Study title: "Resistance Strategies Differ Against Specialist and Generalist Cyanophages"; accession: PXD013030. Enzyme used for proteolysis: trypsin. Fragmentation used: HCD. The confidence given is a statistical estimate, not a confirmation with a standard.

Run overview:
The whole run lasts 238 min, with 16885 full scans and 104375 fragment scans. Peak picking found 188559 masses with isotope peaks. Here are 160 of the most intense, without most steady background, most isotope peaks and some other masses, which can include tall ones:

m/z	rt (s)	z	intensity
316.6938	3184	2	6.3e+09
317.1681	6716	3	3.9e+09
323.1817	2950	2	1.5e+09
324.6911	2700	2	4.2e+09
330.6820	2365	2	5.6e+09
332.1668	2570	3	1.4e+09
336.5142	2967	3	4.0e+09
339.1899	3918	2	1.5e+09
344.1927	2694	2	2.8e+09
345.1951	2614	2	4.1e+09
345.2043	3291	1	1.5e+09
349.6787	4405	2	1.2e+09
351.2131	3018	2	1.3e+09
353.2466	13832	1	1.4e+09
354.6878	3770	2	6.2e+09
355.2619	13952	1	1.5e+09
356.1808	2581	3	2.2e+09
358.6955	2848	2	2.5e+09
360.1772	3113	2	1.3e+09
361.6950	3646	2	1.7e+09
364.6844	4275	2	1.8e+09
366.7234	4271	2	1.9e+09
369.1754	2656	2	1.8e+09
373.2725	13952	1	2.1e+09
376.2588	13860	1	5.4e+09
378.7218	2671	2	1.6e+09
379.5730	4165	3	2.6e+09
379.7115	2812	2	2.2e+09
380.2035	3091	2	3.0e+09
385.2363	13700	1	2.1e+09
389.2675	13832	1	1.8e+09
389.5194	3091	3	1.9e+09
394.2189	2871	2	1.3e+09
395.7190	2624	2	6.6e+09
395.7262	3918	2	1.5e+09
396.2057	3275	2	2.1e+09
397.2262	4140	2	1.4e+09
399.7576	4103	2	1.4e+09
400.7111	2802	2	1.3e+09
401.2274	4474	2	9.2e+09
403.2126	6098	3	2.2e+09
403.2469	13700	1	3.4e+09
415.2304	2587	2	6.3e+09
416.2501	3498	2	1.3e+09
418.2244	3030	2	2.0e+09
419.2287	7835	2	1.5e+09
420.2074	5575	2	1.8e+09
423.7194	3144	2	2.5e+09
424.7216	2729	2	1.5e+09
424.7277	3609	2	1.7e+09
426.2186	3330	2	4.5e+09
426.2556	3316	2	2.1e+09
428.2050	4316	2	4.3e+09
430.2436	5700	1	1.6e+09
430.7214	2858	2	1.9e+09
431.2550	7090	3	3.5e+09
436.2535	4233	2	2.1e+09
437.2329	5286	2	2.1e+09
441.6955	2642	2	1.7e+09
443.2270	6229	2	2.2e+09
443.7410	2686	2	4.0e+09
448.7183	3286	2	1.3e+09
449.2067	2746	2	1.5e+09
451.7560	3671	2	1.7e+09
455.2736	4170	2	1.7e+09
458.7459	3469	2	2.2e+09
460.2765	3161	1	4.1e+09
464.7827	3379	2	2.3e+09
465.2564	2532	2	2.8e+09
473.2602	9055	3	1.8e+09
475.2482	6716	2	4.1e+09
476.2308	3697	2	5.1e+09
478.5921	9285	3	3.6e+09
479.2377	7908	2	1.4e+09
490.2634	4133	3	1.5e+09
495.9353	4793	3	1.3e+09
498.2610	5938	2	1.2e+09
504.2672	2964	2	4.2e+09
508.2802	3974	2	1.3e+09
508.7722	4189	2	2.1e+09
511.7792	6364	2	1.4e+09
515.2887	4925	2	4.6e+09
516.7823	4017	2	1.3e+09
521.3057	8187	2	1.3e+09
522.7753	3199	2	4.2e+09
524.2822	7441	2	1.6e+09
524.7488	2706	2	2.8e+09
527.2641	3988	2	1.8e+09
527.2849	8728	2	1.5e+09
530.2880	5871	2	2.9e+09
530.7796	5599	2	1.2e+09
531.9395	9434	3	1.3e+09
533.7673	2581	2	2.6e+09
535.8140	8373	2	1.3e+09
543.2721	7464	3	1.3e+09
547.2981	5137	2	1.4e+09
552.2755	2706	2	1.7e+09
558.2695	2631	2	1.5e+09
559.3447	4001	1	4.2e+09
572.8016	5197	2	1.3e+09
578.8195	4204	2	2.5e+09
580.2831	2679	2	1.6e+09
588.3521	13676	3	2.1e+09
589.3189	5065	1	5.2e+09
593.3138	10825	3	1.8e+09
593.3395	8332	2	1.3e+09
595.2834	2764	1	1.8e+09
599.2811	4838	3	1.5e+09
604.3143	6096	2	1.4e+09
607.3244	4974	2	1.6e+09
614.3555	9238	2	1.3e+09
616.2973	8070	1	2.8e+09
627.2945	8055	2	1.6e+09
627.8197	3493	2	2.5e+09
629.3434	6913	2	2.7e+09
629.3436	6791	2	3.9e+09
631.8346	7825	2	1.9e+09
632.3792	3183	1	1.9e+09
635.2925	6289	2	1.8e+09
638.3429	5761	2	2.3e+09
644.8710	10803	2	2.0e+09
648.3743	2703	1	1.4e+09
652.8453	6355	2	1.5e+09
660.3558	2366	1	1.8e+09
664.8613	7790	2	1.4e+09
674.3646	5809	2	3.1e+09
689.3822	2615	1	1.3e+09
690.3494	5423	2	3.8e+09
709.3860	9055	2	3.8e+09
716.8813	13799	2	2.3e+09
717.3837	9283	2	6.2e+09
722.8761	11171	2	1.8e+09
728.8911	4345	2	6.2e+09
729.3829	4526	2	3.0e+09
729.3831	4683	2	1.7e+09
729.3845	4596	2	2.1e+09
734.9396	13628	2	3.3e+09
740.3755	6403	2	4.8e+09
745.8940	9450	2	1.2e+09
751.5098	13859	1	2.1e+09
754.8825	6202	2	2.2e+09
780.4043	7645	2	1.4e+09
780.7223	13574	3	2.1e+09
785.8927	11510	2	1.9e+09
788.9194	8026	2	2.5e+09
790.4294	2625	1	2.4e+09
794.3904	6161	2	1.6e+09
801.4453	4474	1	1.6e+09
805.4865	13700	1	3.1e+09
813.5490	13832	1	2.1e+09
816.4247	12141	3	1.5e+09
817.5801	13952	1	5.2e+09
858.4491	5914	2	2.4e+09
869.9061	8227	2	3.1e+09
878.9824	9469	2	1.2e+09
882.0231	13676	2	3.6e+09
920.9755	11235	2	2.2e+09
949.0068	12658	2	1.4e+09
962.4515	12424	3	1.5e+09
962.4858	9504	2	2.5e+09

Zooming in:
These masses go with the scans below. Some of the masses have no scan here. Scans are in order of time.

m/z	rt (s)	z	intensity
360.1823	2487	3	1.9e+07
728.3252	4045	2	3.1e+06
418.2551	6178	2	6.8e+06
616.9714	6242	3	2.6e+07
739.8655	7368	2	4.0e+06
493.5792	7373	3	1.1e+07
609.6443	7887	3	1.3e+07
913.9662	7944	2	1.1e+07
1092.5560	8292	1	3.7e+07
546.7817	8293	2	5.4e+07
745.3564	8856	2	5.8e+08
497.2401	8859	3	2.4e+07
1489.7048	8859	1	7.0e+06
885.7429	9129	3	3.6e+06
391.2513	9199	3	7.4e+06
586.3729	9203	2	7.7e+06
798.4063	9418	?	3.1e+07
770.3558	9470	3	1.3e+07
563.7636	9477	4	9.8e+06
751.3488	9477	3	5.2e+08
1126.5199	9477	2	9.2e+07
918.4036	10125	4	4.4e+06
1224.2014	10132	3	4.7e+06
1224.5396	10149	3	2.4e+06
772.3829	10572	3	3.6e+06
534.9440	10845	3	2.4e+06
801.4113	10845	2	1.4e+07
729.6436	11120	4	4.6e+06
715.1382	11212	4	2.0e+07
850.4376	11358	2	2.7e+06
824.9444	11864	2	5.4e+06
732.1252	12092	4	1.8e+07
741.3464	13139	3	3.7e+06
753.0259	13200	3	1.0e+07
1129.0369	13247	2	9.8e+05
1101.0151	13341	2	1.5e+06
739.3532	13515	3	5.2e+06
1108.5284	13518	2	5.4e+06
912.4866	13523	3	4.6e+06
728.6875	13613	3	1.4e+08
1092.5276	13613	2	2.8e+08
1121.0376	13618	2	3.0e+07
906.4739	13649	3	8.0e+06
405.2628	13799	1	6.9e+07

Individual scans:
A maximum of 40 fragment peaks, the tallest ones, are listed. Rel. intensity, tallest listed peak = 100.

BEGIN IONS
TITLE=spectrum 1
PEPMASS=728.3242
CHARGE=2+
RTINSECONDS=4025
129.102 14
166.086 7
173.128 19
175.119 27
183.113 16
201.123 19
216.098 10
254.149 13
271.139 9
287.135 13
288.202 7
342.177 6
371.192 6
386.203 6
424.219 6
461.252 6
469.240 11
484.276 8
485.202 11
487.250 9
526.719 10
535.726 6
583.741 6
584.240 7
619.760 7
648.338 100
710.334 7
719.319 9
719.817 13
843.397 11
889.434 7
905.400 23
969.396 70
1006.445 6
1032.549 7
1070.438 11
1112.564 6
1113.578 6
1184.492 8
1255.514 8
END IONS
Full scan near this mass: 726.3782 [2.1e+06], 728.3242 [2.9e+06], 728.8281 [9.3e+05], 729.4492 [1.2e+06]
Match: VTANTPEEM(ox)YER, very likely, 85%; or VTANTP(ox)EEMYER, long shot, 5%
The doubt is over which residue is modified.
Peak annotations (best match): y7 = 969.396, y1 = 175.119, y7-64 = 905.400, b2 = 201.123, a2 = 173.128, b2-18 = 183.113, y2-17 = 287.135, p-17^2 = 719.817, b3-18 = 254.149, y7^2 = 485.202, b5-18 = 469.240, y8 = 1070.438, y8-18^2 = 526.719, int NT = 216.098, p-18^2 = 719.319, b5 = 487.250, y10 = 1255.514, y9 = 1184.492, y9-18^2+i = 584.240, b4 = 386.203, y8-64 = 1006.445, y9-18^2 = 583.741, y8^2 = 535.726

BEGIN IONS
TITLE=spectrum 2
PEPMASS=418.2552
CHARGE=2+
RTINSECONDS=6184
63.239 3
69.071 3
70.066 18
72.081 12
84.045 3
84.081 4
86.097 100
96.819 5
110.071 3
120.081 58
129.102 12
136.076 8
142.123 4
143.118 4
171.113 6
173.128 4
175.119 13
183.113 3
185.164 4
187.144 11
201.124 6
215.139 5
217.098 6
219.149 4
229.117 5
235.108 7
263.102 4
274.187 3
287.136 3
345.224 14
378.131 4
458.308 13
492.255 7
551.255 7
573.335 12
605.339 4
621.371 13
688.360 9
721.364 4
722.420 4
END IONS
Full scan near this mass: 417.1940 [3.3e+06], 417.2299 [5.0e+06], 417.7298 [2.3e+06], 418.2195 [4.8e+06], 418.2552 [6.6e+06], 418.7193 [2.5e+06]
Match: ITYILGR, near certain, 98%
Peak annotations: Imm-L/I = 86.097, y3 = 345.224, y4 = 458.308, y1 = 175.119, y5 = 621.371, a2 = 187.144, Imm-Y = 136.076, int LG = 171.113, b2 = 215.139, int LG-28 = 143.118, y6 = 722.420

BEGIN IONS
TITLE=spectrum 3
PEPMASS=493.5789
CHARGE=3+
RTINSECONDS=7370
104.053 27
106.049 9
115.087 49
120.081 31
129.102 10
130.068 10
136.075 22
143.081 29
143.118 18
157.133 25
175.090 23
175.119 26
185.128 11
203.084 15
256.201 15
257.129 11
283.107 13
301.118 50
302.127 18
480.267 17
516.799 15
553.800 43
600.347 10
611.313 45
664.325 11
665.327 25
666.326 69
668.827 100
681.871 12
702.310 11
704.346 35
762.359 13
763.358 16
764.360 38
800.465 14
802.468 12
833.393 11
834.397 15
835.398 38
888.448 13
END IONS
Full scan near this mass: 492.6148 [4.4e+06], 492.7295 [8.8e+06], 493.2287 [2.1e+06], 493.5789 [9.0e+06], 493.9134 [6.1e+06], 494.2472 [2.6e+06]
Match: AADDFTLEGDLRR, near certain, 99%
Peak annotations: y11^2 = 668.827, a2 = 115.087, y10^2 = 611.313, y9^2 = 553.800, y12^2 = 704.346, Imm-F = 120.081, b2 = 143.081, y1 = 175.119, y8^2 = 480.267

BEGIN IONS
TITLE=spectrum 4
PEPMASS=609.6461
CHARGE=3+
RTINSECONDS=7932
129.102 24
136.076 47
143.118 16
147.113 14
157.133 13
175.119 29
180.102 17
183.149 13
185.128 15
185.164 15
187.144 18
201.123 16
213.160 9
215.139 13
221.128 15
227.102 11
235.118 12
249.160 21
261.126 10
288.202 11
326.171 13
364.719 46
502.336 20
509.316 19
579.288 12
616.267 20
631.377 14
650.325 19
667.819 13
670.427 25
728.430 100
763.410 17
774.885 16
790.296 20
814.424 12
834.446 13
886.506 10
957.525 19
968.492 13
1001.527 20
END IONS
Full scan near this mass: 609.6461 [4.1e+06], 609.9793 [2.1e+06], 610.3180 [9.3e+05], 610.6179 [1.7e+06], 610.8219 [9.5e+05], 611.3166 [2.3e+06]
Match: SGQSQQPLDSAPEITLR, near certain, 99%
Peak annotations: y6 = 728.430, y6^2 = 364.719, y1 = 175.119, y9 = 1001.527, b6 = 616.267, y4 = 502.336, y5 = 631.377, int PLD = 326.171, y2 = 288.202, y8 = 886.506

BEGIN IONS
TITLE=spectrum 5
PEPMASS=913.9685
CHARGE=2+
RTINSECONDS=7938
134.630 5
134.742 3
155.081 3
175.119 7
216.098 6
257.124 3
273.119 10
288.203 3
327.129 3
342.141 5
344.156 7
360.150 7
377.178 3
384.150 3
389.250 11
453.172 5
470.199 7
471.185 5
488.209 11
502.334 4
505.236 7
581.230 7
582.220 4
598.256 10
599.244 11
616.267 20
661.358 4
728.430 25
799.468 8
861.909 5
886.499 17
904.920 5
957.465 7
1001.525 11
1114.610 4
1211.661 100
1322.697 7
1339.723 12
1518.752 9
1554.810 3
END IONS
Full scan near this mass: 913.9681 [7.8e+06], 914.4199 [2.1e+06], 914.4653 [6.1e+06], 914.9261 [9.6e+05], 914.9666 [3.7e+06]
The same neutral mass as scan 4, in a different charge state and at about the same time. Shared peaks include scan 4's b6, y1, y2, y4, y6, y8 and y9.
Match: SGQSQQPLDSAPEITLR, near certain, 99%
Peak annotations: y11 = 1211.661, y6 = 728.430, b6 = 616.267, y8 = 886.499, y12 = 1339.723, y3 = 389.250, b6-17 = 599.244, y9 = 1001.525, b5 = 488.209, b6-18 = 598.256, b3 = 273.119, y7 = 799.468, b5-18 = 470.199, int QSQ = 344.156, y12-17 = 1322.697, y1 = 175.119, b4 = 360.150, int QS = 216.098, b5-17 = 471.185, b4-18 = 342.141, y10 = 1114.610, y12-18^2 = 661.358, y4 = 502.334, int QQ = 257.124, y2 = 288.203, y14 = 1554.810

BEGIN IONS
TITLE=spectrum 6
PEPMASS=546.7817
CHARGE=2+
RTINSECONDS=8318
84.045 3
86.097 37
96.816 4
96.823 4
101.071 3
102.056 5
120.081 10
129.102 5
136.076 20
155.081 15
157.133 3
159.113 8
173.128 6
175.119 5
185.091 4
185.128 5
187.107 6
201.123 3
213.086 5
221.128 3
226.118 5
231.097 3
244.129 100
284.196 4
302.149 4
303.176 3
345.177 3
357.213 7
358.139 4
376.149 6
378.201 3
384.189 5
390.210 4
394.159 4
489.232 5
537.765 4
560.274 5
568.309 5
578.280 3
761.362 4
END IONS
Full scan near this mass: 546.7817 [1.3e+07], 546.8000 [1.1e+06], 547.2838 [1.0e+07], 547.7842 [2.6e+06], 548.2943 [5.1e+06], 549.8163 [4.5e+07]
Match: ETYLALGTPGA, near certain, 99%
Peak annotations: y3 = 244.129, Imm-L/I = 86.097, Imm-Y = 136.076, int PG = 155.081, b3-18 = 376.149, b4-18 = 489.232, int LA = 185.128, b2-18 = 213.086, y5-18 = 384.189, y7-18 = 568.309, b5-18 = 560.274, a1 = 102.056, y3-18 = 226.118, b3 = 394.159, y4 = 345.177, b5 = 578.280, int LA-28 = 157.133, Imm-E-18 = 84.045, int TYL = 378.201, b2 = 231.097

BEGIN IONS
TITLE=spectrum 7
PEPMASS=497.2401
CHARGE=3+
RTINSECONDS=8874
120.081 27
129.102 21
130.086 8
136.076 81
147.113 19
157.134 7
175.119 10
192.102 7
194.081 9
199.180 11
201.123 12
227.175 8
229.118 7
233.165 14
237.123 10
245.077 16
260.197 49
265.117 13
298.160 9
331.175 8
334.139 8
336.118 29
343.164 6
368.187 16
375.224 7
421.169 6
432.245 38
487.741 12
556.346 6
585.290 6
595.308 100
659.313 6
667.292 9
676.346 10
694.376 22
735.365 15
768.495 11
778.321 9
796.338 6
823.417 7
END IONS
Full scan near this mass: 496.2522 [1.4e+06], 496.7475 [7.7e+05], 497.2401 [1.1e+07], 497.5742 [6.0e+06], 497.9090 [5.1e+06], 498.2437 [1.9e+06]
Match: YTSSLDEVYGDLK, near certain, 99%
Peak annotations: y5 = 595.308, Imm-Y = 136.076, y2 = 260.197, y4 = 432.245, int YGD = 336.118, y6 = 694.376, y1-18 = 129.102, y1 = 147.113, int DE = 245.077, b2 = 265.117, int SL = 201.123, a2 = 237.123, b6 = 667.292, b7-18 = 778.321, y5^2 = 298.160, b3-18 = 334.139, y1-17 = 130.086, y7 = 823.417, int LD = 229.118, y3 = 375.224, b4-18 = 421.169, b7 = 796.338

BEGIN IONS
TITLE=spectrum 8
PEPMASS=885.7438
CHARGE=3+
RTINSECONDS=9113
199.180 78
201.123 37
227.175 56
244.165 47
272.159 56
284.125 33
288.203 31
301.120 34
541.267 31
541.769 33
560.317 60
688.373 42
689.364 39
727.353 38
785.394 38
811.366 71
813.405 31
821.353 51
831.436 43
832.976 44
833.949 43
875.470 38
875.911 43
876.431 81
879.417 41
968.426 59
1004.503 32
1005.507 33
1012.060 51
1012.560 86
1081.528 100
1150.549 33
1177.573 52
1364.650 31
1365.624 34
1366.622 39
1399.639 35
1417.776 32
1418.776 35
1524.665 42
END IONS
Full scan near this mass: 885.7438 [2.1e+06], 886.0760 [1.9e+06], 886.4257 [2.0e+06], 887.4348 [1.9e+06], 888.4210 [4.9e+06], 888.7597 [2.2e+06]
Match: no reliable match

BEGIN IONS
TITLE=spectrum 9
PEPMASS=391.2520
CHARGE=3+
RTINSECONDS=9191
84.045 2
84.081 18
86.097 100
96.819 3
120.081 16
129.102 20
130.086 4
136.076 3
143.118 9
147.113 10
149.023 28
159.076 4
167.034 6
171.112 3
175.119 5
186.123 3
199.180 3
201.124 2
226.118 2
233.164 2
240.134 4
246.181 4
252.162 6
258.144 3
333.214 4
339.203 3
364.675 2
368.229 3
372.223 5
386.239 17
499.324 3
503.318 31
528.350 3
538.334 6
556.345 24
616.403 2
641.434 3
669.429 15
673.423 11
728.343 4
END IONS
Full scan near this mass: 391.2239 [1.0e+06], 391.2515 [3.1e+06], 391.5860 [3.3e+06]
Match: KGSLLGIIGSVK, near certain, 99%
Peak annotations: Imm-L/I = 86.097, y5 = 503.318, b6 = 556.345, y1-18 = 129.102, Imm-K-17 = 84.081, b4 = 386.239, b7 = 669.429, y7 = 673.423, y1 = 147.113, int LG-28 = 143.118, b6-18 = 538.334, y5^2 = 252.162, y4-18 = 372.223, y2 = 246.181, y1-17 = 130.086, int GSL-18 = 240.134, y3 = 333.214, int LG = 171.112, b5 = 499.324, int GSL = 258.144, b2 = 186.123, a6 = 528.350, a7 = 641.434, b4-18 = 368.229, y6 = 616.403, int SL = 201.124

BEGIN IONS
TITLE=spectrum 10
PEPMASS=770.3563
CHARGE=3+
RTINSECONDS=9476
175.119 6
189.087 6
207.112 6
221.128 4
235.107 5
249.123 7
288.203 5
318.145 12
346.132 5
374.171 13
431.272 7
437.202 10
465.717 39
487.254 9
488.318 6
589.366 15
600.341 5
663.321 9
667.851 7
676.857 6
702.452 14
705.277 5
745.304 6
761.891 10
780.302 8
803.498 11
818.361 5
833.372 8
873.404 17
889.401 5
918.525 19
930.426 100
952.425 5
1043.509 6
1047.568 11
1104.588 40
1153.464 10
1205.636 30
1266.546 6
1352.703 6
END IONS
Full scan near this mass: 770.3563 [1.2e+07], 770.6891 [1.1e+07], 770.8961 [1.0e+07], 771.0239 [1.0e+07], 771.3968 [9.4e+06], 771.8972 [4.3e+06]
Match: unidentified

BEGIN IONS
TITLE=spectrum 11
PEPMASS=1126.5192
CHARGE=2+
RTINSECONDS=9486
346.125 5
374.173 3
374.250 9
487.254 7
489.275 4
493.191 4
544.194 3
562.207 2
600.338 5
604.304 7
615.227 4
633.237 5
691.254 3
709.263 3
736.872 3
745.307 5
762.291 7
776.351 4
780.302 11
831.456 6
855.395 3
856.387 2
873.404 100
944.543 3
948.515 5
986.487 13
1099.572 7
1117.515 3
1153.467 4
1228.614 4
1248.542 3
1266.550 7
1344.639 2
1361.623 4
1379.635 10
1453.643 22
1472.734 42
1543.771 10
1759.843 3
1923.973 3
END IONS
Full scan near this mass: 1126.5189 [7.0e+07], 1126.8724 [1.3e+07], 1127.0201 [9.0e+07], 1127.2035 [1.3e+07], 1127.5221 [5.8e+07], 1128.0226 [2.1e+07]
Match: FSEESEAPFELIPGDDDARK, near certain, 99%
Peak annotations: y8 = 873.404, y13 = 1472.734, y9 = 986.487, b7 = 780.302, y14 = 1543.771, b12 = 1379.635, y3 = 374.250, y10 = 1099.572, b11 = 1266.550, int PFEL = 487.254, b7-18 = 762.291, y5 = 604.304, int PFELI = 600.338, int SEE = 346.125, b4 = 493.191, y11 = 1228.614, y4 = 489.275, y7 = 776.351, b12-18 = 1361.623, b10 = 1153.467, b6-18 = 691.254, y8-18 = 855.395, int PFE = 374.173, b6 = 709.263, b11-18 = 1248.542, y13^2 = 736.872, p-18^2 = 1117.515, y16 = 1759.843

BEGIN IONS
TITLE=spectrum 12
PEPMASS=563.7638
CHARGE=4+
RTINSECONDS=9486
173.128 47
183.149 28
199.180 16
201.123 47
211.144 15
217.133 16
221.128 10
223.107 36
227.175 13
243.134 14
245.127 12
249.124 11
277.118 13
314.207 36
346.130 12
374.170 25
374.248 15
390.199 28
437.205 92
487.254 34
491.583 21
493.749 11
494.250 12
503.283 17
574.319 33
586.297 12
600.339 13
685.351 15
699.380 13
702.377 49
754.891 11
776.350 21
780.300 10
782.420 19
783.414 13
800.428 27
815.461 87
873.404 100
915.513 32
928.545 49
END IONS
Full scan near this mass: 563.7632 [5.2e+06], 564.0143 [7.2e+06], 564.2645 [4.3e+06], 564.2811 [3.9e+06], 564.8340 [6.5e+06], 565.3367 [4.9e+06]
Same neutral mass as scan 11, in a different charge state and at about the same time. The peaks in common include scan 11's b7, y3, y7 and y8.
Match: FSEESEAPFELIPGDDDARK, very likely, 90%
Peak annotations: y8 = 873.404, y8^2 = 437.205, int PFEL = 487.254, int FEL = 390.199, int PFE = 374.170, y13^3 = 491.583, y7 = 776.350, int FELI = 503.283, y3 = 374.248, int PFELI = 600.339, y5-18 = 586.297, y9^2+i = 494.250, y9^2 = 493.749, b7 = 780.300

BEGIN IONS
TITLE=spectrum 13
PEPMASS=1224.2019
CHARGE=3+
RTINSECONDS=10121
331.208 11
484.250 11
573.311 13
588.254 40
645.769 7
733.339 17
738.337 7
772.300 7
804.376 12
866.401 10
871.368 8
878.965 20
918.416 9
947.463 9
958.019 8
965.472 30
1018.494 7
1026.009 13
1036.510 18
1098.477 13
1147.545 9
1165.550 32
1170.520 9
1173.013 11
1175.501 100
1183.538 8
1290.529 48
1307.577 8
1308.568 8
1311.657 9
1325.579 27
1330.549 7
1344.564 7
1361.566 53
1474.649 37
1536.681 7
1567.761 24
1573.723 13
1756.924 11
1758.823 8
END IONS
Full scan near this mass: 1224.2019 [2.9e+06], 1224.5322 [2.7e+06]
Match: TPFGSFTQVAEC(cam)PNC(cam)GGTGQVIADPC(cam)NAC(cam)GGQGVR selected as M+1, near certain, 99%
Peak annotations: y11 = 1175.501, y13 = 1361.566, y12 = 1290.529, y11^2 = 588.254, y14 = 1474.649, b11 = 1165.550, b9 = 965.472, b12 = 1325.579, b10 = 1036.510, y7 = 733.339, y15 = 1573.723, y6 = 573.311, y8 = 804.376, y3 = 331.208, y23^2 = 1173.013, b8 = 866.401, y9 = 918.416, b9-18 = 947.463, b11-18 = 1147.545, b12-18 = 1307.577, b10-18 = 1018.494, y12^2 = 645.769, b7 = 738.337, b14 = 1536.681

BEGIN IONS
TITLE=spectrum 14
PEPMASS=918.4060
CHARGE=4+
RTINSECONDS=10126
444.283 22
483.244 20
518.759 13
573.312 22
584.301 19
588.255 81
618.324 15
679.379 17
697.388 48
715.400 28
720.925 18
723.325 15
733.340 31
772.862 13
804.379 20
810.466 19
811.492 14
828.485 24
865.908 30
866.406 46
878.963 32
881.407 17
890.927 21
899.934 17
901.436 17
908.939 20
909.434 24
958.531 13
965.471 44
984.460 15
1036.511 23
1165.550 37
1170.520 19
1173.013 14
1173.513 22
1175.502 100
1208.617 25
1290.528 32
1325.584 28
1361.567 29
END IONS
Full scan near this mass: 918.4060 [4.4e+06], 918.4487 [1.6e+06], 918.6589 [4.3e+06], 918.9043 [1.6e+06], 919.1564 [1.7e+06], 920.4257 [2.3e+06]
Match: TPFGSFTQVAEC(cam)PNC(cam)GGTGQVIADPC(cam)NAC(cam)GGQGVR selected as M+1, very likely, 90%
Peak annotations: y11 = 1175.502, y11^2 = 588.255, b8 = 866.406, b9 = 965.471, b11 = 1165.550, y12 = 1290.528, y7 = 733.340, y13 = 1361.567, b12 = 1325.584, b10 = 1036.511, y23^2+i = 1173.513, y6 = 573.312, y8 = 804.379, y23^2 = 1173.013

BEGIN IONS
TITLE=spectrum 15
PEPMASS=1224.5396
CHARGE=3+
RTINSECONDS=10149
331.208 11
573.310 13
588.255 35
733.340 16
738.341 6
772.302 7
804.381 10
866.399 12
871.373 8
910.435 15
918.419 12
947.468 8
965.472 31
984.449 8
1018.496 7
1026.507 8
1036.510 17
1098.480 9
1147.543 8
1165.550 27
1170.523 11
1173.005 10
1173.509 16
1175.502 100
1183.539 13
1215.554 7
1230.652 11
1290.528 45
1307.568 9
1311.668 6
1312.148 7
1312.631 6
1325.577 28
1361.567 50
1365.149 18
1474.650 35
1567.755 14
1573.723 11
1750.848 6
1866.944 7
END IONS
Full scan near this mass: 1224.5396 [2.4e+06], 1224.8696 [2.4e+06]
Match: TPFGSFTQVAEC(cam)PNC(cam)GGTGQVIADPC(cam)NAC(cam)GGQGVR selected as M+2, very likely, 90%
Peak annotations: y11 = 1175.502, y13 = 1361.567, y12 = 1290.528, y11^2 = 588.255, y14 = 1474.650, b9 = 965.472, b12 = 1325.577, b11 = 1165.550, b10 = 1036.510, y23^2+i = 1173.509, y7 = 733.340, y6 = 573.310, y9 = 918.419, b8 = 866.399, y15 = 1573.723, y3 = 331.208, y8 = 804.381, y23^2 = 1173.005, b12-18 = 1307.568, b9-18 = 947.468, b11-18 = 1147.543, b10-18 = 1018.496, b7 = 738.341

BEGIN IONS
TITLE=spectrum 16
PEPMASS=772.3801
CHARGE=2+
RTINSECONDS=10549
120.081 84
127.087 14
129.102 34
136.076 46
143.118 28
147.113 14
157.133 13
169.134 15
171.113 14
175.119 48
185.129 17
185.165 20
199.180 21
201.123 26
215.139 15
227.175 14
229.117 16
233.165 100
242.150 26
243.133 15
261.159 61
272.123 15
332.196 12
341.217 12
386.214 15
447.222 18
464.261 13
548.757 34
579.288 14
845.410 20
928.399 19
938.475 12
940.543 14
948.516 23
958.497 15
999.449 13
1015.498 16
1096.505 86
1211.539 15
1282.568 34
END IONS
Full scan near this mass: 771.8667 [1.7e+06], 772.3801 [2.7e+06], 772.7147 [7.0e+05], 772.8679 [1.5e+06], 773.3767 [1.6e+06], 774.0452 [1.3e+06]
Match: no peptide assigned

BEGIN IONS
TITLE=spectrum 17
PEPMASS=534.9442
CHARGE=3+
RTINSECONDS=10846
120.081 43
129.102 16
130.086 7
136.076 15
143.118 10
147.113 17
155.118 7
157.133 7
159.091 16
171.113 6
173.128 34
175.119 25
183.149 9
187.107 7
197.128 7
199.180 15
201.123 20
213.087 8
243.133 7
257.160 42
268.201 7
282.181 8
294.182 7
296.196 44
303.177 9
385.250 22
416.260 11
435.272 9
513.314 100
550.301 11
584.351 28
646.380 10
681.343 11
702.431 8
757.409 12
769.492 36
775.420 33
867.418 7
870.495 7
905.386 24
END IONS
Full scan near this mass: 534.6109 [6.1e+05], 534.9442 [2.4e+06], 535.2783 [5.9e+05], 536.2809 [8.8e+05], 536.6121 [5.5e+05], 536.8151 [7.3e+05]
Match: LLDGFEDDLAPLQR selected as M+1, very likely, 90%
Peak annotations: y4 = 513.314, Imm-F = 120.081, y4^2 = 257.160, y5 = 584.351, y1 = 175.119, b8 = 905.386, a2 = 199.180, y3 = 416.260, y2 = 303.177, int LAP = 282.181

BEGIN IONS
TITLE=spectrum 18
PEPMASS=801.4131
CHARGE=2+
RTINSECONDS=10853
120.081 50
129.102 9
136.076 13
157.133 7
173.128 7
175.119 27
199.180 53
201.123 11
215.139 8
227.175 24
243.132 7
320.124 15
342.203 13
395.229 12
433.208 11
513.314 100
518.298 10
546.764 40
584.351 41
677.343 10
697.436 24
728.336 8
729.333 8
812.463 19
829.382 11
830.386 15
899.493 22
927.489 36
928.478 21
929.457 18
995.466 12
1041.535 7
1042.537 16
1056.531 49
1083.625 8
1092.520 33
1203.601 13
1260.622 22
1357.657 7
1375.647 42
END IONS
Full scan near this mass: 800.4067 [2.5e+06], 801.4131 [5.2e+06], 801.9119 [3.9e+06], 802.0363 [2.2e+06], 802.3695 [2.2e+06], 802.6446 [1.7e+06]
Match: LLDGFEDDLAPLQR, near certain, 99%
Peak annotations: y4 = 513.314, a2 = 199.180, Imm-F = 120.081, y9 = 1056.531, y12 = 1375.647, y5 = 584.351, y8 = 927.489, y1 = 175.119, y6 = 697.436, b2 = 227.175, y11 = 1260.622, y7 = 812.463, int DGF = 320.124, b3 = 342.203, y10 = 1203.601, int LDGF = 433.208

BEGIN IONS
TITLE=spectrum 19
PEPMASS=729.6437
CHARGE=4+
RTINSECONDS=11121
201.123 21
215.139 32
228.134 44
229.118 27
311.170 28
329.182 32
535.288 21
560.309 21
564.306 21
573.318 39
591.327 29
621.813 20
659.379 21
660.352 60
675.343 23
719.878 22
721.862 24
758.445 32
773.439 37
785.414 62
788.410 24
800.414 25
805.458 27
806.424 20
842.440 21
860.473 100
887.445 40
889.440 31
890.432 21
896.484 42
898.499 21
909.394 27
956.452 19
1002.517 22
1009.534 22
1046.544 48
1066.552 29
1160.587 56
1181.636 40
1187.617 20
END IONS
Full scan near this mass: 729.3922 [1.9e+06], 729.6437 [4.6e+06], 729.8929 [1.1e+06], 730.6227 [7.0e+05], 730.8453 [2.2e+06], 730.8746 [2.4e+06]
Match: LNTIVELNSNTINK(cm)YELITETGHLK, long shot, 30%; or other, likely, 70%
Peak annotations: y7 = 785.414, b2 = 228.134, b3 = 329.182, b3-18 = 311.170, b17^2 = 1009.534, y13^3 = 535.288, y8 = 898.499

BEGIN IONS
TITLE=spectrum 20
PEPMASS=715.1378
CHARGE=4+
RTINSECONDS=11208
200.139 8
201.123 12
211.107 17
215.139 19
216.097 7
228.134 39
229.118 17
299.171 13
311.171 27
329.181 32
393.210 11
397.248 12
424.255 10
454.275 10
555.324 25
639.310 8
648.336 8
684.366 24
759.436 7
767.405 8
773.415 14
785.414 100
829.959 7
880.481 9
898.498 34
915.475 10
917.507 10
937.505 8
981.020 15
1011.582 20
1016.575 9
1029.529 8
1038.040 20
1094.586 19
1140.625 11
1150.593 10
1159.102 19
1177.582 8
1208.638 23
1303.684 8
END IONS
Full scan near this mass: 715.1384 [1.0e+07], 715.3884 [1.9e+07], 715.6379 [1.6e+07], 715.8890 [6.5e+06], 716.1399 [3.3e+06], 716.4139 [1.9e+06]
Match: LNTIVELNSNTINKYELITETGHLK, near certain, 99%
Peak annotations: y7 = 785.414, b2 = 228.134, y8 = 898.498, b3 = 329.181, b3-18 = 311.171, y5 = 555.324, y6 = 684.366, y21^2 = 1208.638, y9 = 1011.582, y18^2 = 1038.040, int TI = 215.139, y19^2 = 1094.586, y20^2 = 1159.102, b2-17 = 211.107, int VE = 229.118, y17^2 = 981.020, y13^2 = 773.415, int VE-28 = 201.123, y7^2 = 393.210, y10 = 1140.625, y4 = 454.275, y20-17^2 = 1150.593, b4-18 = 424.255, y15^2 = 880.481, y11 = 1303.684, y7-18 = 767.405, y18-17^2 = 1029.529, a2 = 200.139, y16^2 = 937.505, y14^2 = 829.959, int NT = 216.097

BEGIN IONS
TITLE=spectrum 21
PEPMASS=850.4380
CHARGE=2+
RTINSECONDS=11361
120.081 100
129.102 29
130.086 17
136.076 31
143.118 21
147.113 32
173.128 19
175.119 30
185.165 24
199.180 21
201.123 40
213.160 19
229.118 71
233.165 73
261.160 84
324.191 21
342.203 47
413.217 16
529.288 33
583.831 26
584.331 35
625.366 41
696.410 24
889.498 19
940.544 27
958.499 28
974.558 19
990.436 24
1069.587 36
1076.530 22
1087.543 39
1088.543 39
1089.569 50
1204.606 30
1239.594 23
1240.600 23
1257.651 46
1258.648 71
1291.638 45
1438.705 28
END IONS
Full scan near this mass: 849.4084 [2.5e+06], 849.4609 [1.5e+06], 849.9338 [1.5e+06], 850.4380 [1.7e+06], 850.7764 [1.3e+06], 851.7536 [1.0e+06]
Match: LFFSDN(deam)GSTAVEVALK selected as M+1, toss-up, 60%; or other, toss-up, 40%
Peak annotations: Imm-F = 120.081, b2 = 261.160, a2 = 233.165, y11 = 1089.569, y13 = 1291.638, y1 = 147.113, y12 = 1204.606, y1-18 = 129.102, y14 = 1438.705, y10 = 974.558, y1-17 = 130.086

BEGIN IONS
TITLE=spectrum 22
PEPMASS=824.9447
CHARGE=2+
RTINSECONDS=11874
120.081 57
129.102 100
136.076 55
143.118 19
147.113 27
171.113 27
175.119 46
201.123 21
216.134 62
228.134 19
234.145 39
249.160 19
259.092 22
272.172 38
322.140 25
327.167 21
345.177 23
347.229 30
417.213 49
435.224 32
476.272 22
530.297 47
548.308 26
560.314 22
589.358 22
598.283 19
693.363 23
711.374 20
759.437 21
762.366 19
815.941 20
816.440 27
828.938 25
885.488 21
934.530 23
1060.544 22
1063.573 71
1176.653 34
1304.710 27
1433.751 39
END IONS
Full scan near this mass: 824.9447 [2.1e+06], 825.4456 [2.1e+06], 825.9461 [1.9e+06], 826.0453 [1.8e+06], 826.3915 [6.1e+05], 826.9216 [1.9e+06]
Match: SKEQIETMLLELSK, near certain, 99%
Peak annotations: y1-18 = 129.102, y9 = 1063.573, b2 = 216.134, y12 = 1433.751, y2 = 234.145, y10 = 1176.653, y3 = 347.229, y1 = 147.113, p-17^2 = 816.440, y11 = 1304.710, y8 = 934.530, b3 = 345.177, b9 = 1060.544, y5 = 589.358, y4 = 476.272, b3-18 = 327.167, p-18^2 = 815.941

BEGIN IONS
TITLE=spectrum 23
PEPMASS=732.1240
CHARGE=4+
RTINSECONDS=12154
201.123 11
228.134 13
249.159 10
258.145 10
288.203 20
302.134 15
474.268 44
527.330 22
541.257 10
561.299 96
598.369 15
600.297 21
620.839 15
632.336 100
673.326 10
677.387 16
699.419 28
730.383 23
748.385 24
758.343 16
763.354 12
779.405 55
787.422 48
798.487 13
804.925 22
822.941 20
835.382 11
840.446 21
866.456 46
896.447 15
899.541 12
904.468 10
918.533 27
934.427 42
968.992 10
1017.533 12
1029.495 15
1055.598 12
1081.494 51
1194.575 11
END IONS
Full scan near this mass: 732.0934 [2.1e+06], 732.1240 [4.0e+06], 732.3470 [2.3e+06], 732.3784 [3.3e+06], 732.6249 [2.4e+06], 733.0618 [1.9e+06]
Match: VAADHPEVDFLSAGYLGQHPLVVDTFK, very likely, 90%
Peak annotations: b10 = 1081.494, y14^2 = 787.422, y16^2 = 866.456, b9 = 934.427, y8 = 918.533, y15^2 = 822.941, y12^2 = 677.387, y11^2 = 620.839, y9 = 1055.598, b11 = 1194.575, b10^2 = 541.257

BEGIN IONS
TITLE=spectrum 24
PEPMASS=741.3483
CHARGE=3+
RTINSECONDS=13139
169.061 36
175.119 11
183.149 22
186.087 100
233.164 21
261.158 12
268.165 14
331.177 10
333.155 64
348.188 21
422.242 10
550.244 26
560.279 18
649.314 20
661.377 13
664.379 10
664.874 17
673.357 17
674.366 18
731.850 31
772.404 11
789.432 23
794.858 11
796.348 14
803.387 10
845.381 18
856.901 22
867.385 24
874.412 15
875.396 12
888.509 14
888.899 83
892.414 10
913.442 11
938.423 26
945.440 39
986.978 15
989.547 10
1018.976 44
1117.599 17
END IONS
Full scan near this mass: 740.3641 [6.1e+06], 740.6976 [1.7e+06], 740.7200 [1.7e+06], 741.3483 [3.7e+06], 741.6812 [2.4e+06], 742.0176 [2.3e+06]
Match: GQFISTSEIDALAAM(ox)VSDSNK with a sodium ion in place of a proton (+21.982 Da); the site is not settled, very likely, 90%
Peak annotations: b2 = 186.087, y17^2 = 888.899, b3 = 333.155, y19^2 = 1018.976, y18^2 = 945.440, b2-17 = 169.061, y9 = 938.423, y5 = 550.244, y8 = 867.385, y17-64^2 = 856.901, y3 = 348.188, y6 = 649.314, y16^2 = 845.381, y19-64^2 = 986.978, y7 = 796.348, y2 = 261.158, y18-64^2 = 913.442, y15^2 = 794.858, y8-64 = 803.387

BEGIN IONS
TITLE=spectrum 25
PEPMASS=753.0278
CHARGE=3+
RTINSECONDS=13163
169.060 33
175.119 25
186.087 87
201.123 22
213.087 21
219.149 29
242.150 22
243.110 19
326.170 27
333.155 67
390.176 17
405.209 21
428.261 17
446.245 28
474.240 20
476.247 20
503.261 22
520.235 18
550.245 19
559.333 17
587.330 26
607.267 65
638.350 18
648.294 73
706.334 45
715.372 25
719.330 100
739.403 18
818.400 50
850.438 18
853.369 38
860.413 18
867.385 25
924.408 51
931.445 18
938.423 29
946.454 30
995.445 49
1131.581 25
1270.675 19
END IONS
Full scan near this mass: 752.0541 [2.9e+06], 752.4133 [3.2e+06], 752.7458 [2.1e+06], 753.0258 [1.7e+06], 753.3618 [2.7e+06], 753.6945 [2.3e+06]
Match: GQFISTSEIDALAAM(ox)VSDSNK(cam), long shot, 30%; or other, likely, 70%
Peak annotations: b2 = 186.087, b3 = 333.155, y5 = 607.267, y8 = 924.408, y9 = 995.445, y6 = 706.334, y7 = 853.369, b2-17 = 169.060, b9-17 = 946.454, int IS = 201.123, y3 = 405.209, int QFIS = 476.247, y4 = 520.235, y9-64 = 931.445, y8-64 = 860.413

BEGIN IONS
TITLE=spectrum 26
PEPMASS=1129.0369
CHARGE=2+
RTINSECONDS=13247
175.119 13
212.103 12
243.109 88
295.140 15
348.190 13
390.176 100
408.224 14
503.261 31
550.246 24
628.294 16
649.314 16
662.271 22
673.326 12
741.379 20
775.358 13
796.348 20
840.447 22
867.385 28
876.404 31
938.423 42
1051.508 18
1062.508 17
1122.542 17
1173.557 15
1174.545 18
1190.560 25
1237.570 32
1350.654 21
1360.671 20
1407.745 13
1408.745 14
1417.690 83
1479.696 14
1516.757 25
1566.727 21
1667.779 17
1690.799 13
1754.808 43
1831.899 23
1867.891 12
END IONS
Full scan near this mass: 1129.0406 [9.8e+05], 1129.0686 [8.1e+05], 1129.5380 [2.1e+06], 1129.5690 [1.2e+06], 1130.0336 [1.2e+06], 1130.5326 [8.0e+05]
Compared with scan 24, this peptide measures about 35.04 Da heavier. Shared peaks include that scan's y3, y5, y6, y7, y8 and y9.
Match: (cam)-GQFISTSEIDALAAM(ox)VSDSNK, likely, 70%; or other, long shot, 30%
Peak annotations: b3 = 390.176, b2 = 243.109, y17 = 1754.808, y9 = 938.423, y12 = 1237.570, b4 = 503.261, y8 = 867.385, y5 = 550.246, y13 = 1350.654, y15 = 1566.727, y7 = 796.348, y10 = 1051.508, y11 = 1122.542, y16 = 1667.779, y6 = 649.314, y14 = 1479.696, b16-17 = 1690.799, y15-17^2 = 775.358, y3 = 348.190, y18 = 1867.891, b6-18 = 673.326

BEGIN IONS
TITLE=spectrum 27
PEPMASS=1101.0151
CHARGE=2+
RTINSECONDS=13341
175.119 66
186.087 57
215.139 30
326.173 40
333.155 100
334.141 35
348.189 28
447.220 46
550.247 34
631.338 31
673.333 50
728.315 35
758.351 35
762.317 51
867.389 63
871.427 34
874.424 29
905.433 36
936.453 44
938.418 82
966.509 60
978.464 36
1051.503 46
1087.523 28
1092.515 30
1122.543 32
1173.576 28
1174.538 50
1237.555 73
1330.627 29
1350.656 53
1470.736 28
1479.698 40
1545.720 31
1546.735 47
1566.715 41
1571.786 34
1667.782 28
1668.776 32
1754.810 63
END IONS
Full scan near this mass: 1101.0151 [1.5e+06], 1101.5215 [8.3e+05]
Match: GQ(deam)FISTSEIDALAAM(ox)VSDSNK, long shot, 35%; or GQFISTSEIDALAAM(ox)VSDSNK selected as M+1, long shot, 20%; or other, toss-up, 45%
Either deamidation, or the instrument picked a heavier isotope.
Peak annotations (best match): y9 = 938.418, y12 = 1237.555, y17 = 1754.810, y8 = 867.389, y13 = 1350.656, b4 = 447.220, y10 = 1051.503, y15 = 1566.715, y14 = 1479.698, b3 = 334.141, y5 = 550.247, y16+i = 1668.776, y11 = 1122.543, p-17^2 = 1092.515, y9-64 = 874.424, y3 = 348.189, y16 = 1667.782, y12-64 = 1173.576

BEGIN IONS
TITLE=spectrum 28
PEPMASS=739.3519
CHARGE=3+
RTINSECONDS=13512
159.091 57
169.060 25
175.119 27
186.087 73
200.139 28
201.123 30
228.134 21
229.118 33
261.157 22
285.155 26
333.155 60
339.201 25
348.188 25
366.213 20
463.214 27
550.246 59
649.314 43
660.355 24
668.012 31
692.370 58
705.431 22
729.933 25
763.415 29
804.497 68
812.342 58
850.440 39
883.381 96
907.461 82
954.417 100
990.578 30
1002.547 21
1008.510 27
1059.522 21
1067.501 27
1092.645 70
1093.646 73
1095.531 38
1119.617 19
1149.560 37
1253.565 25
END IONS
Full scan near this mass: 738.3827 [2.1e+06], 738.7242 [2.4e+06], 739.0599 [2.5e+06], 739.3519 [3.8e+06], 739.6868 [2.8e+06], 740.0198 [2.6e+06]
Compared with scan 24, the neutral mass is about 5.99 Da lighter. The peaks in common include that scan's b2, b3, y2, y3, y5 and y6.
Match: GQFISTSEIDALAAM(diox)VSDSNK, very likely, 90%
Peak annotations: y9 = 954.417, y8 = 883.381, b2 = 186.087, b3 = 333.155, y5 = 550.246, y7 = 812.342, y6 = 649.314, int ID = 229.118, int IS = 201.123, y4 = 463.214, y10 = 1067.501, y3 = 348.188, b2-17 = 169.060, y12 = 1253.565, y2 = 261.157

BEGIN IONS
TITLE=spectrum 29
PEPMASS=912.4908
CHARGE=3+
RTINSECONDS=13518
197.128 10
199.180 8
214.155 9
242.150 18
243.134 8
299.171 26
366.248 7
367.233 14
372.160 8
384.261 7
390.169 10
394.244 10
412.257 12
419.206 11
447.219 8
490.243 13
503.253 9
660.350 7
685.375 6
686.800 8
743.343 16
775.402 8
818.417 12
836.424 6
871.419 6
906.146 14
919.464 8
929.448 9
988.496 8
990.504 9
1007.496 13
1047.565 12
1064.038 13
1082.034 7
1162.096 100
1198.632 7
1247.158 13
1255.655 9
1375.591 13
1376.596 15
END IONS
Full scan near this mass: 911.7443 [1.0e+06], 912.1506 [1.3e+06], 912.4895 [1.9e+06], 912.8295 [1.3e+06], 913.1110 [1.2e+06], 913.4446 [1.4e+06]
Match: QLGIPVLGVAENMSAFIPPDRPEQR selected as M+1, very likely, 90%
Peak annotations: y21^2 = 1162.096, b3 = 299.171, b2 = 242.150, int GIPV = 367.233, p-18^3 = 906.146, y19^2 = 1064.038, y18^2 = 1007.496, y23^2 = 1247.158, b4 = 412.257, int PV = 197.128, b4-18 = 394.244, a2 = 214.155, y16^2 = 929.448, a4 = 384.261, y5 = 685.375

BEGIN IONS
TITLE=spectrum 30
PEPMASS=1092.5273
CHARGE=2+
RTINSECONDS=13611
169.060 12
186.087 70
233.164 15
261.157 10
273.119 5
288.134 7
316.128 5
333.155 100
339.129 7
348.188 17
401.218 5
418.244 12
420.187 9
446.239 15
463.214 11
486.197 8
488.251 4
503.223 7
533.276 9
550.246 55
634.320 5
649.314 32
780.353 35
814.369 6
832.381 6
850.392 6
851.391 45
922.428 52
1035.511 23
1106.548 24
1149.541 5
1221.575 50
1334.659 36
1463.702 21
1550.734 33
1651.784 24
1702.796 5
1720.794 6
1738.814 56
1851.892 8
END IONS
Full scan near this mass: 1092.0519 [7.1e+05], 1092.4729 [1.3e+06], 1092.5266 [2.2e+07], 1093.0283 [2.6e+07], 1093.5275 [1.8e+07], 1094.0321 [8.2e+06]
Against scan 28, this peptide measures about 31.99 Da lighter. The peaks in common include scan 28's b2, b3, y2, y3, y4, y5 and y6. Shifted by that mass: that scan's y7 to 780.353, y8 to 851.391, y9 to 922.428, y10 to 1035.511, y12 to 1221.575.
Match: GQFISTSEIDALAAMVSDSNK, near certain, 99%
Peak annotations: b3 = 333.155, b2 = 186.087, y17 = 1738.814, y5 = 550.246, y9 = 922.428, y12 = 1221.575, y8 = 851.391, y13 = 1334.659, y7 = 780.353, y15 = 1550.734, y6 = 649.314, y16 = 1651.784, y11 = 1106.548, y10 = 1035.511, y14 = 1463.702, y3 = 348.188, b4 = 446.239, b2-17 = 169.060, a4 = 418.244, y4 = 463.214, y2 = 261.157, b5 = 533.276, y18 = 1851.892, b8 = 850.392, y17-18 = 1720.794, b8-18 = 832.381, b11 = 1149.541, b6 = 634.320, b3-17 = 316.128

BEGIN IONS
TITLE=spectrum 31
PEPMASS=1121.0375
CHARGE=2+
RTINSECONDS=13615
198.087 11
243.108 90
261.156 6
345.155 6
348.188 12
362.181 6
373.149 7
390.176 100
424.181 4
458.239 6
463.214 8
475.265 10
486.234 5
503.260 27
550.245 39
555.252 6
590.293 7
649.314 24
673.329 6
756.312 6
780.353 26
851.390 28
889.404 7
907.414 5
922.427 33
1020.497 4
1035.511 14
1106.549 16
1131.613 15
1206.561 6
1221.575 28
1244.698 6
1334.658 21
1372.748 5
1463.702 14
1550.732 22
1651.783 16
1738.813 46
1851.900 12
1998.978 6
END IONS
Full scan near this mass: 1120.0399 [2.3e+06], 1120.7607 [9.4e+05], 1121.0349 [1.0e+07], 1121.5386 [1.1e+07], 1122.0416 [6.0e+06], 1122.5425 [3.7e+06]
Compared with scan 30, the neutral mass is about 57.02 Da heavier. Shared peaks include that scan's y11, y12, y13, y14, y15, y16, y17 and y18. Shifted by that mass: scan 30's b2 to 243.108, b3 to 390.176, b4 to 503.260, b5 to 590.293, b8 to 907.414.
Match: (cam)-GQFISTSEIDALAAMVSDSNK, likely, 65%; or other, long shot, 35%
Peak annotations: b3 = 390.176, b2 = 243.108, y17 = 1738.813, y5 = 550.245, y9 = 922.427, y8 = 851.390, y12 = 1221.575, b4 = 503.260, y7 = 780.353, y6 = 649.314, y15 = 1550.732, y13 = 1334.658, y16 = 1651.783, y11 = 1106.549, y10 = 1035.511, y14 = 1463.702, y3 = 348.188, y18 = 1851.900, a4 = 475.265, y4 = 463.214, b5 = 590.293, b3-17 = 373.149, b8-18 = 889.404, y19 = 1998.978, b11 = 1206.561, y2 = 261.156, b6-18 = 673.329, a3 = 362.181, b8 = 907.414, b4-17 = 486.234, b9 = 1020.497

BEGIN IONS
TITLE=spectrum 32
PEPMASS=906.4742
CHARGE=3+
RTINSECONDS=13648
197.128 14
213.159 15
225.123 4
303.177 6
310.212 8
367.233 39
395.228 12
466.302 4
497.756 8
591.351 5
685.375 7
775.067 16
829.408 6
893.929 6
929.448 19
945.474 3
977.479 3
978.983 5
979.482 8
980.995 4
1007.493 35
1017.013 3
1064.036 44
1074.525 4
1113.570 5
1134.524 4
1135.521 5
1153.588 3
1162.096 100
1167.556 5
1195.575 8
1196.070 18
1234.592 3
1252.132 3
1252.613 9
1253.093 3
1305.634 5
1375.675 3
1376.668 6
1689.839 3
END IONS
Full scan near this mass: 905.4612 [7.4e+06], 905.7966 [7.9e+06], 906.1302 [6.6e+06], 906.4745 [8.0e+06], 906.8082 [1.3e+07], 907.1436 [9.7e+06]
Match: (pyro)-QLGIPVLGVAENMSAFIPPDRPEQR, near certain, 99%
Peak annotations: y21^2 = 1162.096, y19^2 = 1064.036, a4 = 367.233, y18^2 = 1007.493, y16^2 = 929.448, int VL = 213.159, a2 = 197.128, b4 = 395.228, int IPV = 310.212, y8^2 = 497.756, y17^2+i = 979.482, y5 = 685.375, y15^2 = 893.929, y14^2 = 829.408, y2 = 303.177, y17^2 = 978.983, b6 = 591.351, y20^2 = 1113.570, int PVLGV = 466.302, b2 = 225.123, y8-17 = 977.479, y21-17^2 = 1153.588

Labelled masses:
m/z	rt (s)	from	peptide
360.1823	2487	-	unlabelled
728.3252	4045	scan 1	VTANTPEEM(ox)YER (site uncertain)
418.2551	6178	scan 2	ITYILGR
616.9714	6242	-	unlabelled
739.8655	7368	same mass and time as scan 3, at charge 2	AADDFTLEGDLRR
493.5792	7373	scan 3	AADDFTLEGDLRR
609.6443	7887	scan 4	SGQSQQPLDSAPEITLR
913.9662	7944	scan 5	SGQSQQPLDSAPEITLR
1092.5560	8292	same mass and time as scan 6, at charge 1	ETYLALGTPGA
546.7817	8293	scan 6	ETYLALGTPGA
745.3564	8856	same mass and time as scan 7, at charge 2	YTSSLDEVYGDLK
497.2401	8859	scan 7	YTSSLDEVYGDLK
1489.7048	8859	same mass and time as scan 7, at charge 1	YTSSLDEVYGDLK
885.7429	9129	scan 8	unlabelled
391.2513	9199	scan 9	KGSLLGIIGSVK
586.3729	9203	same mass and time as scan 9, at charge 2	KGSLLGIIGSVK
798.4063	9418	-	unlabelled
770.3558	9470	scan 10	unlabelled
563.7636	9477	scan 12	FSEESEAPFELIPGDDDARK
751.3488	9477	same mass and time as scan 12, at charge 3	FSEESEAPFELIPGDDDARK
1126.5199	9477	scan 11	FSEESEAPFELIPGDDDARK
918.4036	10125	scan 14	TPFGSFTQVAEC(cam)PNC(cam)GGTGQVIADPC(cam)NAC(cam)GGQGVR selected as M+1
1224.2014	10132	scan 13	TPFGSFTQVAEC(cam)PNC(cam)GGTGQVIADPC(cam)NAC(cam)GGQGVR selected as M+1
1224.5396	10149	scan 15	TPFGSFTQVAEC(cam)PNC(cam)GGTGQVIADPC(cam)NAC(cam)GGQGVR selected as M+2
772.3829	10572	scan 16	unlabelled
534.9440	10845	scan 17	LLDGFEDDLAPLQR selected as M+1
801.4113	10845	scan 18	LLDGFEDDLAPLQR
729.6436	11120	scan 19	LNTIVELNSNTINK(cm)YELITETGHLK (only a guess)
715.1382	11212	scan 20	LNTIVELNSNTINKYELITETGHLK
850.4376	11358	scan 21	LFFSDN(deam)GSTAVEVALK selected as M+1 (uncertain)
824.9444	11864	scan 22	SKEQIETMLLELSK
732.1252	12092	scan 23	VAADHPEVDFLSAGYLGQHPLVVDTFK
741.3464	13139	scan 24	GQFISTSEIDALAAM(ox)VSDSNK with a sodium ion in place of a proton (+21.982 Da); the site is not settled
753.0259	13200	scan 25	GQFISTSEIDALAAM(ox)VSDSNK(cam) (only a guess)
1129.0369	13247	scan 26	(cam)-GQFISTSEIDALAAM(ox)VSDSNK (uncertain)
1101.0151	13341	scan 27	GQ(deam)FISTSEIDALAAM(ox)VSDSNK (only a guess)
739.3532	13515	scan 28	GQFISTSEIDALAAM(diox)VSDSNK
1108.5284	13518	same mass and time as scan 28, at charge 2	GQFISTSEIDALAAM(diox)VSDSNK
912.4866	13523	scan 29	QLGIPVLGVAENMSAFIPPDRPEQR selected as M+1
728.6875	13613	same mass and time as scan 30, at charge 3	GQFISTSEIDALAAMVSDSNK
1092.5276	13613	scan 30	GQFISTSEIDALAAMVSDSNK
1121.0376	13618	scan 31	(cam)-GQFISTSEIDALAAMVSDSNK (uncertain)
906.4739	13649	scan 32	(pyro)-QLGIPVLGVAENMSAFIPPDRPEQR
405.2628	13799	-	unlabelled